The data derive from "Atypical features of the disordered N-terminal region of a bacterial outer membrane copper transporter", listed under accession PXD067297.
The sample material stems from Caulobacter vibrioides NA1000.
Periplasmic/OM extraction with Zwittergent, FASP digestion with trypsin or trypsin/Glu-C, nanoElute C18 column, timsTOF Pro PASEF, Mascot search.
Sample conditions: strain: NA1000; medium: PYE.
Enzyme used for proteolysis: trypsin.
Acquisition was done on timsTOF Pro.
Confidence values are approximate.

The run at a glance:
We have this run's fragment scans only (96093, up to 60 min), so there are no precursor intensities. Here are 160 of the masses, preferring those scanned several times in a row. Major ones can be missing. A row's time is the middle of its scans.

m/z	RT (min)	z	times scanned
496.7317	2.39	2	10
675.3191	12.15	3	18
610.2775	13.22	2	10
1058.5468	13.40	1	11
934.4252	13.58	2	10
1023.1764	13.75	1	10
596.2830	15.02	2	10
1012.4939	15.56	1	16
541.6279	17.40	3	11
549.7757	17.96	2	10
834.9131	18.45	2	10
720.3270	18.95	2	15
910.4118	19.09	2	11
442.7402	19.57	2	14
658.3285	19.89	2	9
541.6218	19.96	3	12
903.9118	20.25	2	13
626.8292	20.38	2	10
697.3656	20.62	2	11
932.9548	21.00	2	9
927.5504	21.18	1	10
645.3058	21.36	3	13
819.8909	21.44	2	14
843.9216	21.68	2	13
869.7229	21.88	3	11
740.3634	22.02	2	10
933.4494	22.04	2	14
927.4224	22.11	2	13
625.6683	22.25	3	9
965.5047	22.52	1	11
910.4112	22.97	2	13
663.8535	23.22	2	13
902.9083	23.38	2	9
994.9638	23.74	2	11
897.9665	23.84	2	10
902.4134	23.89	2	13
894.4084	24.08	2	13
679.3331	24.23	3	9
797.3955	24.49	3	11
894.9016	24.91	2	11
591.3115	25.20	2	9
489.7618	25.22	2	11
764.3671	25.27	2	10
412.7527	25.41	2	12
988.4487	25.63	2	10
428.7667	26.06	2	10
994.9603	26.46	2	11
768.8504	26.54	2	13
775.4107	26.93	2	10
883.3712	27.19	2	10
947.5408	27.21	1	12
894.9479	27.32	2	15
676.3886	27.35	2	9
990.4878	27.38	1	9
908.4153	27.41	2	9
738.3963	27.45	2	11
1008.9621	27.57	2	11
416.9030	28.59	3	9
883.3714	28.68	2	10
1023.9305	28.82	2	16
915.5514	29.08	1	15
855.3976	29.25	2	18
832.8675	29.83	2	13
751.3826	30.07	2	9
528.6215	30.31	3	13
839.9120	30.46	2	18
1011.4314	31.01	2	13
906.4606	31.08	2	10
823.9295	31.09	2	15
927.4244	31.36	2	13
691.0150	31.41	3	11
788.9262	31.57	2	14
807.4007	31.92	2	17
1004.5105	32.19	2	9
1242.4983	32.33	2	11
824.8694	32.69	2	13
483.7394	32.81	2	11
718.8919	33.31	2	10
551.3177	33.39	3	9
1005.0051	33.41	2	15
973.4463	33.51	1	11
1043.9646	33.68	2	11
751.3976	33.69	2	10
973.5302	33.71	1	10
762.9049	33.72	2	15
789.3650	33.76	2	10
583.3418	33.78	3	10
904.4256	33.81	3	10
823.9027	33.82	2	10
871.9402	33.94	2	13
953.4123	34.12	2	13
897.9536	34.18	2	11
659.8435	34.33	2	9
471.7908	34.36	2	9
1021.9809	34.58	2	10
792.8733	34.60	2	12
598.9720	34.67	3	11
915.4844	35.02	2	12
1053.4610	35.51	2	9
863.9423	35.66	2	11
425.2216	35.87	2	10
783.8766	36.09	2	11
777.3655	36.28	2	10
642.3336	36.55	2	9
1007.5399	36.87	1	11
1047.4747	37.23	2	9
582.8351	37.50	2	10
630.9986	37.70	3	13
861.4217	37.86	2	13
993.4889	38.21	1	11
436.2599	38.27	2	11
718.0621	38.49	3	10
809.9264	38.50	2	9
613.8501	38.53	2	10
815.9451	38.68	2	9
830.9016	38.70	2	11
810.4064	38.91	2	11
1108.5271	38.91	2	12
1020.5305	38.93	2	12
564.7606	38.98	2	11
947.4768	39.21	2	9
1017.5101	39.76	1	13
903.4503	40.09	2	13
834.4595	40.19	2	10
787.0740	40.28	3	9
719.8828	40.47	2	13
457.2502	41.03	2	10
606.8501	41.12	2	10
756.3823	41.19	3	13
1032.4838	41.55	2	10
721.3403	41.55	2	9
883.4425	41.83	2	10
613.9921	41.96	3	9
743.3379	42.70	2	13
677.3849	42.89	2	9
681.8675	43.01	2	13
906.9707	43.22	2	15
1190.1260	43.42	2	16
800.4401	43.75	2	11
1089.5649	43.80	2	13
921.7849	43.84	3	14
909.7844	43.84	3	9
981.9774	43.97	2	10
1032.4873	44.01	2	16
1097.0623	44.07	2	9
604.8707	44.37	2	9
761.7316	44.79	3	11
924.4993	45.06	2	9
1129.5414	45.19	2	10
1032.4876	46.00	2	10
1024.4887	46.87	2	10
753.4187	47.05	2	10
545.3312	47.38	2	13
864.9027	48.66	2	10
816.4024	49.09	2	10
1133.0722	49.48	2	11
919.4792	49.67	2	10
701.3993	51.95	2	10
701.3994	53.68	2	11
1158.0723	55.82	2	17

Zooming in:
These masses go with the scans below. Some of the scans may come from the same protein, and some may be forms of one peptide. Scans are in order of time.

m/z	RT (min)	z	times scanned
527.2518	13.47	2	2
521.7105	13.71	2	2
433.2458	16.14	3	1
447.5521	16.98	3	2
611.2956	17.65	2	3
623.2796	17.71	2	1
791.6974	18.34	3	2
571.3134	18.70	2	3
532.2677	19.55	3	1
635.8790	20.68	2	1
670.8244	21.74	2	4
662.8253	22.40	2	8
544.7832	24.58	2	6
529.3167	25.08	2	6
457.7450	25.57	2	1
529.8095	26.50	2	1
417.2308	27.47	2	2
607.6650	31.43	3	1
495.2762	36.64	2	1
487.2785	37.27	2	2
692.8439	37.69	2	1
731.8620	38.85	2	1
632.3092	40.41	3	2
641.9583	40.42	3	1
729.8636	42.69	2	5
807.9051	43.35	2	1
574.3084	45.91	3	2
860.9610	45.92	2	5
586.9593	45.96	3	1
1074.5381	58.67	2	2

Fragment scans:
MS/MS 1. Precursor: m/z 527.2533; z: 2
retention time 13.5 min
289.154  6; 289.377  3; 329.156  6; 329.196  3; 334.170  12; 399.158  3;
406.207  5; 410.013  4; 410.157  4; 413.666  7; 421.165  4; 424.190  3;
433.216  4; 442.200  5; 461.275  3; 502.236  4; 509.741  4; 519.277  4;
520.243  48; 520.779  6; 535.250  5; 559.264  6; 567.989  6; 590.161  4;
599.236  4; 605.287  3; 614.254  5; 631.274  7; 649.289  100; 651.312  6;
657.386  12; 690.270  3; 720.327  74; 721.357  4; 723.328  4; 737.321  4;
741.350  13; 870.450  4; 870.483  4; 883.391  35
Match: GLYAESSNGR
Confidence in the match: 99%
Peak labels:
329.156: y3-NH3
433.216: y4
442.200: y8²⁺
502.236: y5-H2O
520.243: y5
631.274: y6-H2O
649.289: y6
720.327: y7
883.391: y8

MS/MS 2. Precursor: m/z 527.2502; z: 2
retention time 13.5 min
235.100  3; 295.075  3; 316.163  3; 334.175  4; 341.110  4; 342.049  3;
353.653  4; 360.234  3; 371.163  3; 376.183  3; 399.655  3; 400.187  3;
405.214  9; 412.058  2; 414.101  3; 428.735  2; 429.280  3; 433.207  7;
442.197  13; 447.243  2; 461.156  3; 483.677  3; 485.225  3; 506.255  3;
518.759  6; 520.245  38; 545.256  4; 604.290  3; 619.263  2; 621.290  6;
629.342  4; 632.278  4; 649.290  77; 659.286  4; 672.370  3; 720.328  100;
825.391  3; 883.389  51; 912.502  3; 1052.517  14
Same precursor as scan 1 and at about the same time. Recurring here: scan 1's y4, y5, y6, y7, y8 and y8²⁺.
Match: GLYAESSNGR
Confidence in the match: 99%
Peak labels:
316.163: b3-H2O
334.175: b3
405.214: b4
433.207: y4
442.197: y8²⁺
520.245: y5
621.290: b6
649.290: y6
720.328: y7
883.389: y8

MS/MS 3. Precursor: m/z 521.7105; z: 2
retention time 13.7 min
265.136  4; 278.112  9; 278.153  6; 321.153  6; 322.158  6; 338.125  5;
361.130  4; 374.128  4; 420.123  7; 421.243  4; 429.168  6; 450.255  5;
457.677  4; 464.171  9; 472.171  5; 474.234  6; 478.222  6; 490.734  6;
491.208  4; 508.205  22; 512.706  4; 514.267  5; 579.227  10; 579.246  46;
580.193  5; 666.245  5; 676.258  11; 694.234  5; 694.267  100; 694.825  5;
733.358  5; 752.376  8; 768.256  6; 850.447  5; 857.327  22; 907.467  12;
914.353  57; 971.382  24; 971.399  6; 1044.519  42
Match: AGGYDADDMK
Confidence in the match: 99%
Peak labels:
278.112: int GGY
278.153: y2
429.168: y7²⁺
457.677: y8²⁺
464.171: b5
508.205: y4
512.706: prec-H2O²⁺
579.246: y5
676.258: y6-H2O
694.267: y6
857.327: y7
914.353: y8
971.382: y9

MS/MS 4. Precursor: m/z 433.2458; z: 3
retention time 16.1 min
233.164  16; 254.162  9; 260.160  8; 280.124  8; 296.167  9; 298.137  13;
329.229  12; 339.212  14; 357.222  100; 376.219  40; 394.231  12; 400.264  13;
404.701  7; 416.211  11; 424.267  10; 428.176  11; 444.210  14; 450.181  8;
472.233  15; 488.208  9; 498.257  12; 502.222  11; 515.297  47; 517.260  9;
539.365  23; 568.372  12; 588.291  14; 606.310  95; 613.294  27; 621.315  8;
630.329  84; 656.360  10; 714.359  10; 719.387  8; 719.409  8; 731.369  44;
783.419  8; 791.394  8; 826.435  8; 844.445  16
Match: RLSPLTDDRPK
Confidence in the match: 99%
Peak labels:
254.162: int RP
329.229: a3
339.212: b3-H2O
357.222: b3
400.264: y3
488.208: int TDDR
498.257: y4-NH3
515.297: y4
613.294: y5-NH3
630.329: y5
731.369: y6
826.435: y7-H2O
844.445: y7

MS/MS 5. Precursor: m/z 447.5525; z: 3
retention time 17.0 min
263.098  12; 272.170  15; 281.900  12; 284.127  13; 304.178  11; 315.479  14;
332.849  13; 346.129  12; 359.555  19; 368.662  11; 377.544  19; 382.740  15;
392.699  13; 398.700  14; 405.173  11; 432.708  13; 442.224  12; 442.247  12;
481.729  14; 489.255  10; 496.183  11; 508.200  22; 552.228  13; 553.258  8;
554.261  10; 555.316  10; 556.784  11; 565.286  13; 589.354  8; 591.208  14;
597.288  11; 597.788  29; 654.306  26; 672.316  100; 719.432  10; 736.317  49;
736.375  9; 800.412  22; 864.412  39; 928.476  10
Match: FDTIKPSEEM(+15.99)K
Confidence in the match: 99%
Peak labels:
368.662: y6²⁺
432.708: y7²⁺
489.255: y8²⁺
552.228: y4
565.286: y10-CH4SO²⁺
597.288: y10²⁺
672.316: y6-CH4SO
736.317: y6
800.412: y7-CH4SO
864.412: y7

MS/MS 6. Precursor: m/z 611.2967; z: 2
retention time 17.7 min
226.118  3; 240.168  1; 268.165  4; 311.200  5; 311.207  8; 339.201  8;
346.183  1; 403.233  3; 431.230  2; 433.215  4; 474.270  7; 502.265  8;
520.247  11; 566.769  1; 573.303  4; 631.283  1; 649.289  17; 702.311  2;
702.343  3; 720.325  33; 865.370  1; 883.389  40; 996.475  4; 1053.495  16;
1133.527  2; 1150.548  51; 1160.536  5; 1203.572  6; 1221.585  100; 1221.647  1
Relative to scan 1, the neutral mass is about 168.09 Da heavier. Recurring here: that scan's y4, y5, y6, y7 and y8.
Match: APGLYAESSNGR
Confidence in the match: 99%
Peak labels:
226.118: b3
268.165: int PGL
311.207: a4
339.201: b4
346.183: y3
431.230: int PGLY
433.215: y4
474.270: a5
502.265: b5
520.247: y5
566.769: y11-H2O²⁺
573.303: b6
631.283: y6-H2O
649.289: y6
702.311: y7-H2O
702.343: b7
720.325: y7
865.370: y8-H2O
883.389: y8
996.475: y9
1053.495: y10
1133.527: y11-NH3
1150.548: y11
1221.585: prec

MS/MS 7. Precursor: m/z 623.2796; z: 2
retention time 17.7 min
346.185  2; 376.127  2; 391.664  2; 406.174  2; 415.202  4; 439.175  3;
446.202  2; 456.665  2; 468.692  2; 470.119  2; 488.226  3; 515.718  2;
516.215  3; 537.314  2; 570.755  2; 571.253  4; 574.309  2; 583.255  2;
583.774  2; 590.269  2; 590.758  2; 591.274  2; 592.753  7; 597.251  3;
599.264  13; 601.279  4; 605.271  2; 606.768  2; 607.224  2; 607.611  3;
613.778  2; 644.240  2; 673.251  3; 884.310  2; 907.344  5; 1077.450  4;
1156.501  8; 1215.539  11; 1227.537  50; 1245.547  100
Match: APGLYAESSNGR + an aluminium ion in place of three protons (+23.958 Da) (site open)
Confidence in the match: 35%
Lower-ranked matches: other (prob. 65%)
Peak labels:
346.185: y3
415.202: y4-H2O
673.251: y6
907.344: y8
1077.450: y10
1156.501: y11-H2O
1245.547: prec

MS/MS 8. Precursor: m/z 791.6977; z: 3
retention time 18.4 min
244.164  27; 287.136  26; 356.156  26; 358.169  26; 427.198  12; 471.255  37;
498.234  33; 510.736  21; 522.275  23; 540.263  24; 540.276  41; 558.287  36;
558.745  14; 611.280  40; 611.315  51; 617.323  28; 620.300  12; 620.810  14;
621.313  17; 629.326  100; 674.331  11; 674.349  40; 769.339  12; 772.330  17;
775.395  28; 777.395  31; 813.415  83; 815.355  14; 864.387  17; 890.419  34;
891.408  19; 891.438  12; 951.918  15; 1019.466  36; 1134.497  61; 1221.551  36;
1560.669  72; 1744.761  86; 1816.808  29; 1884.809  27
Match: LSAQASAPSPSGNADEDTGGGSTAPK
Confidence in the match: 90%
Peak labels:
244.164: y2
287.136: int SAQ
356.156: int PSGN
358.169: int SAQA
471.255: b5
540.276: b6-H2O
558.287: b6
558.745: y12-H2O²⁺
611.315: b7-H2O
617.323: y7
629.326: b7
674.349: y8
772.330: y17-NH3²⁺
775.395: y9
813.415: b9
815.355: y18-H2O²⁺
890.419: y10
951.918: y21²⁺
1019.466: y11
1134.497: y12
1560.669: y17
1744.761: y19
1884.809: y21-H2O

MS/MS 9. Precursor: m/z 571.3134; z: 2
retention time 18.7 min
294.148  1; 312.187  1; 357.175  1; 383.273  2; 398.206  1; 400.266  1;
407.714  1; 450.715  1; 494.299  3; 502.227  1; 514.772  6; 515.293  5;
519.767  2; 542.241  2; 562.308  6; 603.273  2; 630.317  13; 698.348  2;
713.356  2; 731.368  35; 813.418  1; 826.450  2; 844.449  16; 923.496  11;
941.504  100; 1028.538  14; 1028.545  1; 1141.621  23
Relative to scan 4, this peptide measures about 156.10 Da lighter. Shared peaks include that scan's y3, y4, y5, y6 and y7.
Match: LSPLTDDRPK
Confidence in the match: 99%
Peak labels:
400.266: y3
494.299: b5-H2O
514.772: y9²⁺
515.293: y4
542.241: int PLTDD
562.308: prec-H2O²⁺
630.317: y5
698.348: int PLTDDR
713.356: y6-H2O
731.368: y6
844.449: y7
923.496: y8-H2O
941.504: y8
1028.538: y9
1141.621: prec

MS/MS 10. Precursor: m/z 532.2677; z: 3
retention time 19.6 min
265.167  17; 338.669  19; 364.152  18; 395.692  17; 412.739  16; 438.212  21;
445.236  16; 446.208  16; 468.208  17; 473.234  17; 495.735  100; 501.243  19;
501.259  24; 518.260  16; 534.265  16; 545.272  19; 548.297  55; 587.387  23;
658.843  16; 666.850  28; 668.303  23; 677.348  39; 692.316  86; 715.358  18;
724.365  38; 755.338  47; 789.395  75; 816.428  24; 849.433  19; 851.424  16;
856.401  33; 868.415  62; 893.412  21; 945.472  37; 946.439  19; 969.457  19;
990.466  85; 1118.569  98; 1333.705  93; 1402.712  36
Compared with scan 5, this peptide measures about 254.15 Da heavier. Shifted by that mass, divided by the ion's charge: that scan's y6 to 990.466 (y8 here), y6²⁺ to 495.735 (y8²⁺ here), y7 to 1118.569 (y9 here), y10²⁺ to 724.365 (y12²⁺ here).
Match: FDTIKPSEEMK(+57.02)GR
Confidence in the match: 70%
Lower-ranked matches: other (prob. 30%)
Peak labels:
364.152: b3
438.212: y7-H2O²⁺
446.208: int EMK(+57.02)
495.735: y8²⁺
548.297: y4
666.850: y11²⁺
677.348: y5
715.358: y12-H2O²⁺
724.365: y12²⁺
893.412: y7
990.466: y8
1118.569: y9

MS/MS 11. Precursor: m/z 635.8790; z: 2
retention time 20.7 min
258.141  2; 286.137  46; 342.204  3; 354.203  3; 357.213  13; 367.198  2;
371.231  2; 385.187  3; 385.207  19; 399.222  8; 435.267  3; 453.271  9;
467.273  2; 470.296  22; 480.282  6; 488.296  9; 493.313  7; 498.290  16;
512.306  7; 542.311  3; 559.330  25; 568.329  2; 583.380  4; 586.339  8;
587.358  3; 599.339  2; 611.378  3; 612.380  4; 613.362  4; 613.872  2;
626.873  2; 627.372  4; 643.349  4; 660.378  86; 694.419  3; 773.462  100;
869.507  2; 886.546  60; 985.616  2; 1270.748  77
Match: VGEVIITAQK(+57.02)R
Confidence in the match: 70%
Lower-ranked matches: other (prob. 30%)
Peak labels:
258.141: a3
286.137: b3
342.204: int EVI
357.213: a4
367.198: b4-H2O
385.207: b4
399.222: int GEVI
435.267: y7-NH3²⁺
470.296: a5
480.282: b5-H2O
488.296: y3
493.313: y8²⁺
498.290: b5
542.311: y4-NH3
559.330: y4
583.380: a6
586.339: y10²⁺
611.378: b6
626.873: prec-H2O²⁺
627.372: prec-NH3²⁺
643.349: y5-NH3
660.378: y5
694.419: b7-H2O
773.462: y6
869.507: y7-NH3
886.546: y7
985.616: y8
1270.748: prec

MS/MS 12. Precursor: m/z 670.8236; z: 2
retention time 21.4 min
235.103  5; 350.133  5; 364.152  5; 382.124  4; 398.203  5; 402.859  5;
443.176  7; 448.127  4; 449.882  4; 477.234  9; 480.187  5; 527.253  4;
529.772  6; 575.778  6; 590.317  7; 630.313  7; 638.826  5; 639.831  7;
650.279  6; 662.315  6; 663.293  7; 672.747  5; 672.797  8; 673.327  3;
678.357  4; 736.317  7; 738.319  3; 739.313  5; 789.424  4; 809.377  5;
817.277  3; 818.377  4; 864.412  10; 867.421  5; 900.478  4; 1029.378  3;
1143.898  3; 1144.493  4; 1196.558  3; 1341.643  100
Match: FDTIKPSEEM(+15.99)K
Confidence in the match: 90%
Peak labels:
364.152: b3
477.234: b4
638.826: prec-CH4SO²⁺
662.315: prec-NH3²⁺
736.317: y6
864.412: y7

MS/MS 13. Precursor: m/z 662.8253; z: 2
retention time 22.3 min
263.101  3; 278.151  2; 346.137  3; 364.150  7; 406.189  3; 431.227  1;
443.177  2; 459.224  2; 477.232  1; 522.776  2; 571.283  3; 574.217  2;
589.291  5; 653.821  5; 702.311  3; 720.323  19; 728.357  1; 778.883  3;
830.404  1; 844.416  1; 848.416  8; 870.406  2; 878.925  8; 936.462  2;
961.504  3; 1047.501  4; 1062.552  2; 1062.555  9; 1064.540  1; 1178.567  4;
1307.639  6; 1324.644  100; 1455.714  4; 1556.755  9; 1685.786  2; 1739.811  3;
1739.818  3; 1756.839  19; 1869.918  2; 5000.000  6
Against scan 12, the neutral mass is about 16.00 Da lighter. Shared peaks include that scan's b3 and b4. Moved by the same mass: scan 12's y6 to 720.323, y7 to 848.416.
Match: FDTIKPSEEMK
Confidence in the match: 99%
Peak labels:
263.101: b2
278.151: y2
346.137: b3-H2O
364.150: b3
443.177: int PSEE
459.224: b4-H2O
477.232: b4
522.776: y9-H2O²⁺
574.217: int PSEEM
589.291: y10²⁺
653.821: prec-H2O²⁺
702.311: y6-H2O
720.323: y6
830.404: y7-H2O
848.416: y7
961.504: y8
1047.501: b9
1062.552: y9
1324.644: prec
Further peaks fit a co-eluting peptide: IIAETGAGQHGVATATVC(+57.02)AR, charge 3, m/z 661.67; its peaks: y3 406.189, y15 1455.714, y16 1556.755, y18 1756.839, y19 1869.918

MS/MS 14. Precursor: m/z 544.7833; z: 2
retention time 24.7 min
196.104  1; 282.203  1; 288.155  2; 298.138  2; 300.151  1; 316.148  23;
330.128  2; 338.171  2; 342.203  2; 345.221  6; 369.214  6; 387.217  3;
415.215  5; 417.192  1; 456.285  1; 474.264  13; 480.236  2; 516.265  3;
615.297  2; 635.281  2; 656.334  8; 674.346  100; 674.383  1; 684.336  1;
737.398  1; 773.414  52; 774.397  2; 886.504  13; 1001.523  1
Match: SDLVEAEVAR
Confidence in the match: 99%
Peak labels:
288.155: a3
298.138: b3-H2O
316.148: b3
330.128: int EAE
342.203: int LVE
345.221: y3
387.217: y7²⁺
415.215: b4
474.264: y4
615.297: b6
656.334: y6-H2O
674.346: y6
773.414: y7
886.504: y8
1001.523: y9

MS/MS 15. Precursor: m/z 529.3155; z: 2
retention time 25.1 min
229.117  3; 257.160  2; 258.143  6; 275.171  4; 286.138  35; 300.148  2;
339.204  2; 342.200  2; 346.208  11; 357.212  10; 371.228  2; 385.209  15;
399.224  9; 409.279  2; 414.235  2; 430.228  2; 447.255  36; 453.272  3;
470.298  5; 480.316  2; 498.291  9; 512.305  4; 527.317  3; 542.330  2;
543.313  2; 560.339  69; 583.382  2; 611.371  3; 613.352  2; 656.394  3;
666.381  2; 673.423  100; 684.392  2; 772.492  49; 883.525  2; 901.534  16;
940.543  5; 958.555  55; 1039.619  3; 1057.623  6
Match: VGEVIITAQK
Confidence in the match: 99%
Peak labels:
229.117: int EV
257.160: y2-H2O
258.143: a3
275.171: y2
286.138: b3
342.200: int EVI
346.208: y3
357.212: a4
385.209: b4
399.224: int GEVI
414.235: int ITAQ
430.228: y4-NH3
447.255: y4
470.298: a5
498.291: b5
542.330: y5-H2O
543.313: y5-NH3
560.339: y5
583.382: a6
611.371: b6
656.394: y6-NH3
673.423: y6
772.492: y7
883.525: y8-H2O
901.534: y8
940.543: y9-H2O
958.555: y9
1057.623: prec

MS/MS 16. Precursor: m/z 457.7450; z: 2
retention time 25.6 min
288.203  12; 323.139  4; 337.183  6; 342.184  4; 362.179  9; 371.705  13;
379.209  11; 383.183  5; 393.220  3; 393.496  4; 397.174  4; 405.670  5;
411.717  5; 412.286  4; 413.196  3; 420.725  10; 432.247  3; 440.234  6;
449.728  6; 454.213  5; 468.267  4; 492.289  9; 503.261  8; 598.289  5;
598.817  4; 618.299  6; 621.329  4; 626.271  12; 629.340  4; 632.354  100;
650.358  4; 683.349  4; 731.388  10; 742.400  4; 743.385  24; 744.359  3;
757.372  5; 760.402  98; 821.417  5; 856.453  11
Match: GPQGT(-18.01)LFGR
Confidence in the match: 90%
Peak labels:
323.139: b4-NH3
362.179: y3-NH3
371.705: y7-H2O²⁺
379.209: y3
420.725: y8-NH3²⁺
492.289: y4
632.354: y6
683.349: b7
742.400: y7-H2O
743.385: y7-NH3
760.402: y7

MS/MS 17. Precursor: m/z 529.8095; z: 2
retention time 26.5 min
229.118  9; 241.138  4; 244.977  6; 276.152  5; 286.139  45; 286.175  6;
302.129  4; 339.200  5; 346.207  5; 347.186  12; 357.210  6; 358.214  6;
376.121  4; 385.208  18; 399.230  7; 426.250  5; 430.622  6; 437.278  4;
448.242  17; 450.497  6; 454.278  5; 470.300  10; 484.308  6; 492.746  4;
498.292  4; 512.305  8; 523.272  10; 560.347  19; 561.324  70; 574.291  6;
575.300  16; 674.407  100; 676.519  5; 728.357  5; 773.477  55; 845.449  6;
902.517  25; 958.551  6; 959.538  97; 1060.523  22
Compared with scan 15, this peptide measures about 0.99 Da heavier. Recurring here: scan 15's b3, b4 and b5. Shifted by that mass: scan 15's y2 to 276.152, y4 to 448.242, y5 to 561.324, y6 to 674.407, y7 to 773.477.
Match: VGEVIITAQ(+0.98)K
Confidence in the match: 98%
Peak labels:
229.118: int EV
276.152: y2
286.139: b3
286.175: int ITA
357.210: a4
385.208: b4
448.242: y4
470.300: a5
498.292: b5
561.324: y5
674.407: y6
773.477: y7
902.517: y8
959.538: y9

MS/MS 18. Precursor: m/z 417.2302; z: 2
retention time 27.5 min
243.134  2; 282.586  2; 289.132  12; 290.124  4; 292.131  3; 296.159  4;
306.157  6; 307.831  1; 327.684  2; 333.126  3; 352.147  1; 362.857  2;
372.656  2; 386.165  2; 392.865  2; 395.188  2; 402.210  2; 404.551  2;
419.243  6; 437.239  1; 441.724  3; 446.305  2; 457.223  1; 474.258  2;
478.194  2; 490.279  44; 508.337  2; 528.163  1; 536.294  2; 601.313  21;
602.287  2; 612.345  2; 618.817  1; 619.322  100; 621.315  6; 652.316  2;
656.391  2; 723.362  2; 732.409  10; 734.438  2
Match: TLEAIMR
Confidence in the match: 99%
Peak labels:
243.134: int LE
289.132: y2-NH3
306.157: y2
402.210: y3-NH3
419.243: y3
490.279: y4
601.313: y5-H2O
602.287: y5-NH3
619.322: y5
732.409: y6

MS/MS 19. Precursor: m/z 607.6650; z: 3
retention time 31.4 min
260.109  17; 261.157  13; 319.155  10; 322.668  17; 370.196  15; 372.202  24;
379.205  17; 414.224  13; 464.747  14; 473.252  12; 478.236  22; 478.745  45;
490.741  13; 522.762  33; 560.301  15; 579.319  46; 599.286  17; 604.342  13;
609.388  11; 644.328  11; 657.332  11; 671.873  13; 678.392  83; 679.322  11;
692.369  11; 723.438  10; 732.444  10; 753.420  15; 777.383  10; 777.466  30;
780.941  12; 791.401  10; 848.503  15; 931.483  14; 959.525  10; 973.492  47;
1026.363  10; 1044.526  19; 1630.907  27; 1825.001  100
Match: HLHQAGVTEAVVVTGFR
Confidence in the match: 90%
Peak labels:
322.668: b6²⁺
370.196: b3-H2O
372.202: b7²⁺
379.205: y3
478.236: b9-H2O²⁺
522.762: b10²⁺
579.319: y5
644.328: b6
678.392: y6
777.466: y7
848.503: y8
959.525: y9-H2O
973.492: b9
1044.526: b10

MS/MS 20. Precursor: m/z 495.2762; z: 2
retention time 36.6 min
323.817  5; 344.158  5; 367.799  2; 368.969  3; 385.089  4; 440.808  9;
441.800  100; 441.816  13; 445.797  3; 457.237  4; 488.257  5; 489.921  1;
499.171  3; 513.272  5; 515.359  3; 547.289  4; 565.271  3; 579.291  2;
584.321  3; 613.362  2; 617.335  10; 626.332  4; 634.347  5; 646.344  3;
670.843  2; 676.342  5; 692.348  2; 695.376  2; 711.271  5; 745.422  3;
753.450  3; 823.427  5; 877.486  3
Match: LSLPGM(+15.99)TVR
Confidence in the match: 90%
Peak labels:
579.291: y5
676.342: y6

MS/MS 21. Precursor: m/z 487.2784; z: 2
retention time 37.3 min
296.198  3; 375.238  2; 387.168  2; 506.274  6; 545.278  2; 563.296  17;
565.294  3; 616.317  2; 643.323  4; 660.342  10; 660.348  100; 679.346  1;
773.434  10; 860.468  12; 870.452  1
Match: LSLPGMTVR
Confidence in the match: 99%
Peak labels:
296.198: b3-H2O
375.238: y3
387.168: int PGMT
506.274: y4
563.296: y5
643.323: y6-NH3
660.348: y6
773.434: y7
860.468: y8

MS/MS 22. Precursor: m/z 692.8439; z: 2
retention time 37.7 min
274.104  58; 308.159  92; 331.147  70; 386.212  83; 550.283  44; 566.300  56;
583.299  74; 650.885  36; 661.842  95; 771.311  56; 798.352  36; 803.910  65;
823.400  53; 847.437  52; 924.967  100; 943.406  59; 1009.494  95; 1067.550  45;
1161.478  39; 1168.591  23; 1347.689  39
Match: none found

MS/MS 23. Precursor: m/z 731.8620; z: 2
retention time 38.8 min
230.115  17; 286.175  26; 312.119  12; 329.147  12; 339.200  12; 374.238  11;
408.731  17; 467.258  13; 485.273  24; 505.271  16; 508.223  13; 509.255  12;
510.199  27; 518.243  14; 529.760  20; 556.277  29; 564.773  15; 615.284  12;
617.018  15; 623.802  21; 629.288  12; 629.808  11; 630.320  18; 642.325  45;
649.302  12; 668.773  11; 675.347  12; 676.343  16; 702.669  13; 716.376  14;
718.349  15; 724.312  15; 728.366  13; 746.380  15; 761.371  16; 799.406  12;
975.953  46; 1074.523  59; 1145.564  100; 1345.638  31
Match: ALTAQW(+3.99)AAQEAEAV
Confidence in the match: 90%
Peak labels:
286.175: b3
329.147: int AQE
339.200: b4-H2O
467.258: b5-H2O
485.273: b5
518.243: y5
629.288: y6-NH3
675.347: b6
728.366: b7-H2O
746.380: b7
799.406: b8-H2O
1074.523: b10
1145.564: b11
1345.638: b13

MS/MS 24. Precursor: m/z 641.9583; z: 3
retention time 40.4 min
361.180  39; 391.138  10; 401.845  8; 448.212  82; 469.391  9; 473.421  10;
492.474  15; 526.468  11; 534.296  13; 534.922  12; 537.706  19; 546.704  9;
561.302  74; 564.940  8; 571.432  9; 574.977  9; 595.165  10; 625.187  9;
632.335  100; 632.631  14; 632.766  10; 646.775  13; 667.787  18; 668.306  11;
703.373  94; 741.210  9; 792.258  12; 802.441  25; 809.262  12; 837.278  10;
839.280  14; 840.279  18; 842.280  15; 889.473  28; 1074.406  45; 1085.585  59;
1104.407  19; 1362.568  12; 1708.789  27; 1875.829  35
Match: SENLQDVPVSVAAISGER and an iron(III) ion in place of three protons (+52.911 Da), position not fixed by the fragments
Confidence in the match: 90%
Peak labels:
361.180: y3
448.212: y4
534.296: y11-H2O²⁺
561.302: y5
625.187: b5
632.335: y6
703.373: y7
802.441: y8
839.280: b7
889.473: y9
1085.585: y11
1104.407: b10-H2O

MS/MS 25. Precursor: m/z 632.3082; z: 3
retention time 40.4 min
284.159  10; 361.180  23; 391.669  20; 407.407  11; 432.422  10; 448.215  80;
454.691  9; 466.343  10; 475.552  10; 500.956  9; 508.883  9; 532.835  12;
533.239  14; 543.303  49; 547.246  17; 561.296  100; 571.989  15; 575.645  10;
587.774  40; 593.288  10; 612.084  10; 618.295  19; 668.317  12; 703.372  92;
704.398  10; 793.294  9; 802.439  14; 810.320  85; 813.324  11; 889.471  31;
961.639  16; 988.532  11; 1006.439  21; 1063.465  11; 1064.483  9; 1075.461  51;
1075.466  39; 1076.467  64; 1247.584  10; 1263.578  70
Against scan 24, this peptide measures about 28.95 Da lighter. Recurring here: that scan's y3, y4, y5, y7, y8 and y9. Moved by the same mass: scan 24's b7 to 810.320.
Match: SENLQDVPVSVAAISGER and an aluminium ion in place of three protons (+23.958 Da), position not fixed by the fragments
Confidence in the match: 90%
Peak labels:
284.159: int PVS
361.180: y3
448.215: y4
543.303: y11²⁺
561.296: y5
703.372: y7
793.294: b7-NH3
802.439: y8
810.320: b7
889.471: y9
988.532: y10
1006.439: b9
1075.461: b10-H2O
1076.467: b10-H2O 13C
1263.578: b12

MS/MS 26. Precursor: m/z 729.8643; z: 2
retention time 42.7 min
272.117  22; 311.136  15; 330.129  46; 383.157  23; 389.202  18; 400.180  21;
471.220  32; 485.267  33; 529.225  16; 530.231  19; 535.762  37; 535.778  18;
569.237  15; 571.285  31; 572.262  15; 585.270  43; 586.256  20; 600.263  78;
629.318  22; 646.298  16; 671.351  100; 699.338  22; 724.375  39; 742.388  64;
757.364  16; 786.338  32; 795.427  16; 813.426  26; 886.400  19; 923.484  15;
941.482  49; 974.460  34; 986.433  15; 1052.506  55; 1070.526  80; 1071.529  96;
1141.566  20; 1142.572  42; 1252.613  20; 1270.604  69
Relative to scan 23, the neutral mass is about 4.00 Da lighter. Shared peaks include scan 23's b5. Moved by the same mass: that scan's b6 to 671.351, b7 to 742.388, b10 to 1070.526, b11 to 1141.566.
Match: ALTAQWAAQEAEAV
Confidence in the match: 99%
Peak labels:
330.129: int EAE
389.202: y4
400.180: int AAQE
485.267: b5
646.298: y6
671.351: b6
724.375: b7-H2O
742.388: b7
813.426: b8
941.482: b9
974.460: y9
1052.506: b10-H2O
1070.526: b10
1071.529: b10 13C
1141.566: b11
1270.604: b12

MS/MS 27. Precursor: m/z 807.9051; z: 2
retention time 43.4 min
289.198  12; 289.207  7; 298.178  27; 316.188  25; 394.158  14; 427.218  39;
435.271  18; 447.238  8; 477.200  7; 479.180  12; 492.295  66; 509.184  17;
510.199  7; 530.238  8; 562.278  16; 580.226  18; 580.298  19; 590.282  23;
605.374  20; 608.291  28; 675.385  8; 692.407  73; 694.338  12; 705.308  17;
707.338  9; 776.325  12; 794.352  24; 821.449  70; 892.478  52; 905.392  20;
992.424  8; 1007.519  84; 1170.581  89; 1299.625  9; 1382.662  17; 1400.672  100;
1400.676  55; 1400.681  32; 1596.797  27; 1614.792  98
Match: TITEYDAESIGFLR
Confidence in the match: 99%
Peak labels:
298.178: b3-H2O
316.188: b3
394.158: int TEY
427.218: b4-H2O
435.271: y3
479.180: int EYDA
492.295: y4
509.184: int TEYD
580.298: a5
590.282: b5-H2O
605.374: y5
608.291: b5
675.385: y6-NH3
692.407: y6
705.308: b6-H2O
794.352: b7
821.449: y7
892.478: y8
905.392: b8-H2O
992.424: b9-H2O
1007.519: y9
1170.581: y10
1299.625: y11
1382.662: y12-H2O
1400.672: y12
1614.792: prec

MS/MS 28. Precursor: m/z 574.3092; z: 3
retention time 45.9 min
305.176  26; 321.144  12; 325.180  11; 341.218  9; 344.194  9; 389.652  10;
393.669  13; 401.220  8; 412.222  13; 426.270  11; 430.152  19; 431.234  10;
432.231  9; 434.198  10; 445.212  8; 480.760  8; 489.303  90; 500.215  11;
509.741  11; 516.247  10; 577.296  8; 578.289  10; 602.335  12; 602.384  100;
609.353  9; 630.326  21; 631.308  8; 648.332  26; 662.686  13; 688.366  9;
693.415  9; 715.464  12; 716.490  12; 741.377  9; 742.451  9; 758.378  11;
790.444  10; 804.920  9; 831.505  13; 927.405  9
Match: LQSTFAAGDDILALSAK
Confidence in the match: 90%
Peak labels:
305.176: y3
412.222: b4-H2O
489.303: y5
577.296: b5
602.384: y6
630.326: b6-H2O
631.308: b6-NH3
648.332: b6
688.366: y14-NH3²⁺
715.464: y7
758.378: b8-H2O

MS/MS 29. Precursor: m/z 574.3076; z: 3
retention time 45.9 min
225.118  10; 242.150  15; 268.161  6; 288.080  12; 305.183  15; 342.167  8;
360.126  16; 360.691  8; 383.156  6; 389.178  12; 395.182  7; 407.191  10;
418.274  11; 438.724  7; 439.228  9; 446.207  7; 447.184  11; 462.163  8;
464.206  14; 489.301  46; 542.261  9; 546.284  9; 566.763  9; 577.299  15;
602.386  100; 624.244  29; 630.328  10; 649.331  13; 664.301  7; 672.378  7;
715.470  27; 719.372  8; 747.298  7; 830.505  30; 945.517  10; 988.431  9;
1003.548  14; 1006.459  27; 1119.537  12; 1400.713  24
Same precursor as scan 28 and at about the same time. The peaks in common include that scan's b5, y3, y5, y6 and y7.
Match: LQSTFAAGDDILALSAK
Confidence in the match: 99%
Peak labels:
242.150: b2
288.080: int GDD
305.183: y3
407.191: int STFA
418.274: y4
489.301: y5
577.299: b5
602.386: y6
630.328: b6-H2O
715.470: y7
719.372: b7
830.505: y8
945.517: y9
988.431: b10-H2O
1006.459: b10
1119.537: b11

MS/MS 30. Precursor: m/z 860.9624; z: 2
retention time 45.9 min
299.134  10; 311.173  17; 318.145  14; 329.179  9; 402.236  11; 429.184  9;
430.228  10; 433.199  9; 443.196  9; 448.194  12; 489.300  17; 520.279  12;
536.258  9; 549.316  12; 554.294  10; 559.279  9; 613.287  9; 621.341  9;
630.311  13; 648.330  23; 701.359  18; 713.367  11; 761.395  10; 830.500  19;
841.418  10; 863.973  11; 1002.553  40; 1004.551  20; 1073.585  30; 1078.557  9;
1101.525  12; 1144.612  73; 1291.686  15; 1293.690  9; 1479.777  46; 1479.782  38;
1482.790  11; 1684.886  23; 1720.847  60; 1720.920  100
Match: LQSTFAAGDDILALSAK
Confidence in the match: 99%
Peak labels:
311.173: b3-H2O
329.179: b3
402.236: a4
430.228: b4
489.300: y5
559.279: b5-H2O
648.330: b6
701.359: b7-H2O
830.500: y8
1002.553: y10
1073.585: y11
1101.525: b11-H2O
1144.612: y12
1291.686: y13
1479.777: y15

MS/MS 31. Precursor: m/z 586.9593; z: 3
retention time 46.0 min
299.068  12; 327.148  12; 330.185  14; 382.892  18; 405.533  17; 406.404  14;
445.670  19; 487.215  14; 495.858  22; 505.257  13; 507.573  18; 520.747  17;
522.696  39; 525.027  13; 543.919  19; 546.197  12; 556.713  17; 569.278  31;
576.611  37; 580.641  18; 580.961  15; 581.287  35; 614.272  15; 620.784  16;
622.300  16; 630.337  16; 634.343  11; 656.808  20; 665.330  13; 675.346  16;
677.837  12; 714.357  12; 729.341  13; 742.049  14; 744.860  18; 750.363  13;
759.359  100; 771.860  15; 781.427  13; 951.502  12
Match: not identified

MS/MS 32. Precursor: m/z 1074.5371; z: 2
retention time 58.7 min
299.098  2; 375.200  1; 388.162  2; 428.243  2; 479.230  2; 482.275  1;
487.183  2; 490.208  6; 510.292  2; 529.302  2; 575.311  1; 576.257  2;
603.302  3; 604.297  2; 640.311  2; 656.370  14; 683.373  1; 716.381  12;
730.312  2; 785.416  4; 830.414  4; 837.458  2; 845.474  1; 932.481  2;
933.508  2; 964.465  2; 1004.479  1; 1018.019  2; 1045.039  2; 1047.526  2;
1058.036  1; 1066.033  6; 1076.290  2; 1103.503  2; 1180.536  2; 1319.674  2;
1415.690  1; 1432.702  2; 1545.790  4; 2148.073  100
Match: GGPFMILNGDTLFEPAIAER
Confidence in the match: 90%
Peak labels:
375.200: y3
490.208: b5
603.302: b6
656.370: y6
716.381: b7
785.416: y7
830.414: b8
932.481: y8
1066.033: prec-NH3²⁺
1103.503: b11
1415.690: y13-NH3
1432.702: y13
1545.790: y14
2148.073: prec

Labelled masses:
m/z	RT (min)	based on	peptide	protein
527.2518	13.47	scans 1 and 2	GLYAESSNGR	TonB-dependent receptor (A0A0H3C9P0)
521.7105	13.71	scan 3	AGGYDADDMK	Nucleotidyltransferase family protein (A0A0H3C7D9)
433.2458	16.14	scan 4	RLSPLTDDRPK	Nucleotidyltransferase family protein (A0A0H3C7D9)
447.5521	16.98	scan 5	FDTIKPSEEM(+15.99)K	TonB-dependent receptor (A0A0H3C9P0)
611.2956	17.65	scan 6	APGLYAESSNGR	TonB-dependent receptor (A0A0H3C9P0)
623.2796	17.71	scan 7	APGLYAESSNGR + an aluminium ion in place of three protons (+23.958 Da) (site open) (only a guess)	TonB-dependent receptor (A0A0H3C9P0), if the peptide is right
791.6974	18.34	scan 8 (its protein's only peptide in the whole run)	LSAQASAPSPSGNADEDTGGGSTAPK	ATP synthase protein I (A0A0H3C5Q8) (rests on one peptide)
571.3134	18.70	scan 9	LSPLTDDRPK	Nucleotidyltransferase family protein (A0A0H3C7D9)
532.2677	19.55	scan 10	FDTIKPSEEMK(+57.02)GR (uncertain)	TonB-dependent receptor (A0A0H3C9P0), if the peptide is right
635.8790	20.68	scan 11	VGEVIITAQK(+57.02)R (uncertain)	TonB-dependent receptor (A0A0H3C9P0), if the peptide is right
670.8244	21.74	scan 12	FDTIKPSEEM(+15.99)K	TonB-dependent receptor (A0A0H3C9P0)
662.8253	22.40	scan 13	FDTIKPSEEMK	TonB-dependent receptor (A0A0H3C9P0)
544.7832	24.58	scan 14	SDLVEAEVAR	Nucleotidyltransferase family protein (A0A0H3C7D9)
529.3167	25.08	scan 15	VGEVIITAQK	TonB-dependent receptor (A0A0H3C9P0)
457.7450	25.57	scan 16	GPQGT(-18.01)LFGR	TonB-dependent receptor (A0A0H3C9P0)
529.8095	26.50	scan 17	VGEVIITAQ(+0.98)K	TonB-dependent receptor (A0A0H3C9P0)
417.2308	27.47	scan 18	TLEAIMR	Nucleotidyltransferase family protein (A0A0H3C7D9)
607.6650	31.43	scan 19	HLHQAGVTEAVVVTGFR	Nucleotidyltransferase family protein (A0A0H3C7D9)
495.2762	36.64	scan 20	LSLPGM(+15.99)TVR	Nucleotidyltransferase family protein (A0A0H3C7D9)
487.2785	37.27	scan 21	LSLPGMTVR	Nucleotidyltransferase family protein (A0A0H3C7D9)
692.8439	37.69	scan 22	unknown	-
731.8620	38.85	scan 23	ALTAQW(+3.99)AAQEAEAV	Nucleotidyltransferase family protein (A0A0H3C7D9)
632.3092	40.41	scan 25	SENLQDVPVSVAAISGER + an aluminium ion in place of three protons (+23.958 Da) (site open)	TonB-dependent receptor (A0A0H3C9P0)
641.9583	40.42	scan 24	SENLQDVPVSVAAISGER, carrying an iron(III) ion in place of three protons (+52.911 Da) at an undetermined site	TonB-dependent receptor (A0A0H3C9P0)
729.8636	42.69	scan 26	ALTAQWAAQEAEAV	Nucleotidyltransferase family protein (A0A0H3C7D9)
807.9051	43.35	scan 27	TITEYDAESIGFLR	Nucleotidyltransferase family protein (A0A0H3C7D9)
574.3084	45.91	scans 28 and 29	LQSTFAAGDDILALSAK	TonB-dependent receptor (A0A0H3C9P0)
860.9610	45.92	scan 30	LQSTFAAGDDILALSAK	TonB-dependent receptor (A0A0H3C9P0)
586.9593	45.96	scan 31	unknown	-
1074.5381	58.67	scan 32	GGPFMILNGDTLFEPAIAER	Nucleotidyltransferase family protein (A0A0H3C7D9)

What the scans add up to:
- Scans 1, 2, 5, 6, 12, 13, 15, 16, 17, 24, 25, 28, 29 and 30: 7 peptides of TonB-dependent receptor (CCNA_02048, A0A0H3C9P0). These scans cover residues 38-47, 49-95, 148-156 and 165-175 of its 726 residues. Scans 7, 10 and 11 may belong here too.
- Scans 3, 4, 9, 14, 18, 19, 20, 21, 23, 26, 27 and 32: 10 peptides of Nucleotidyltransferase family protein (CCNA_01210, A0A0H3C7D9). These scans cover residues 16-26, 43-78, 103-122, 139-148, 162-175, 187-193 and 240-253 of its 253 residues.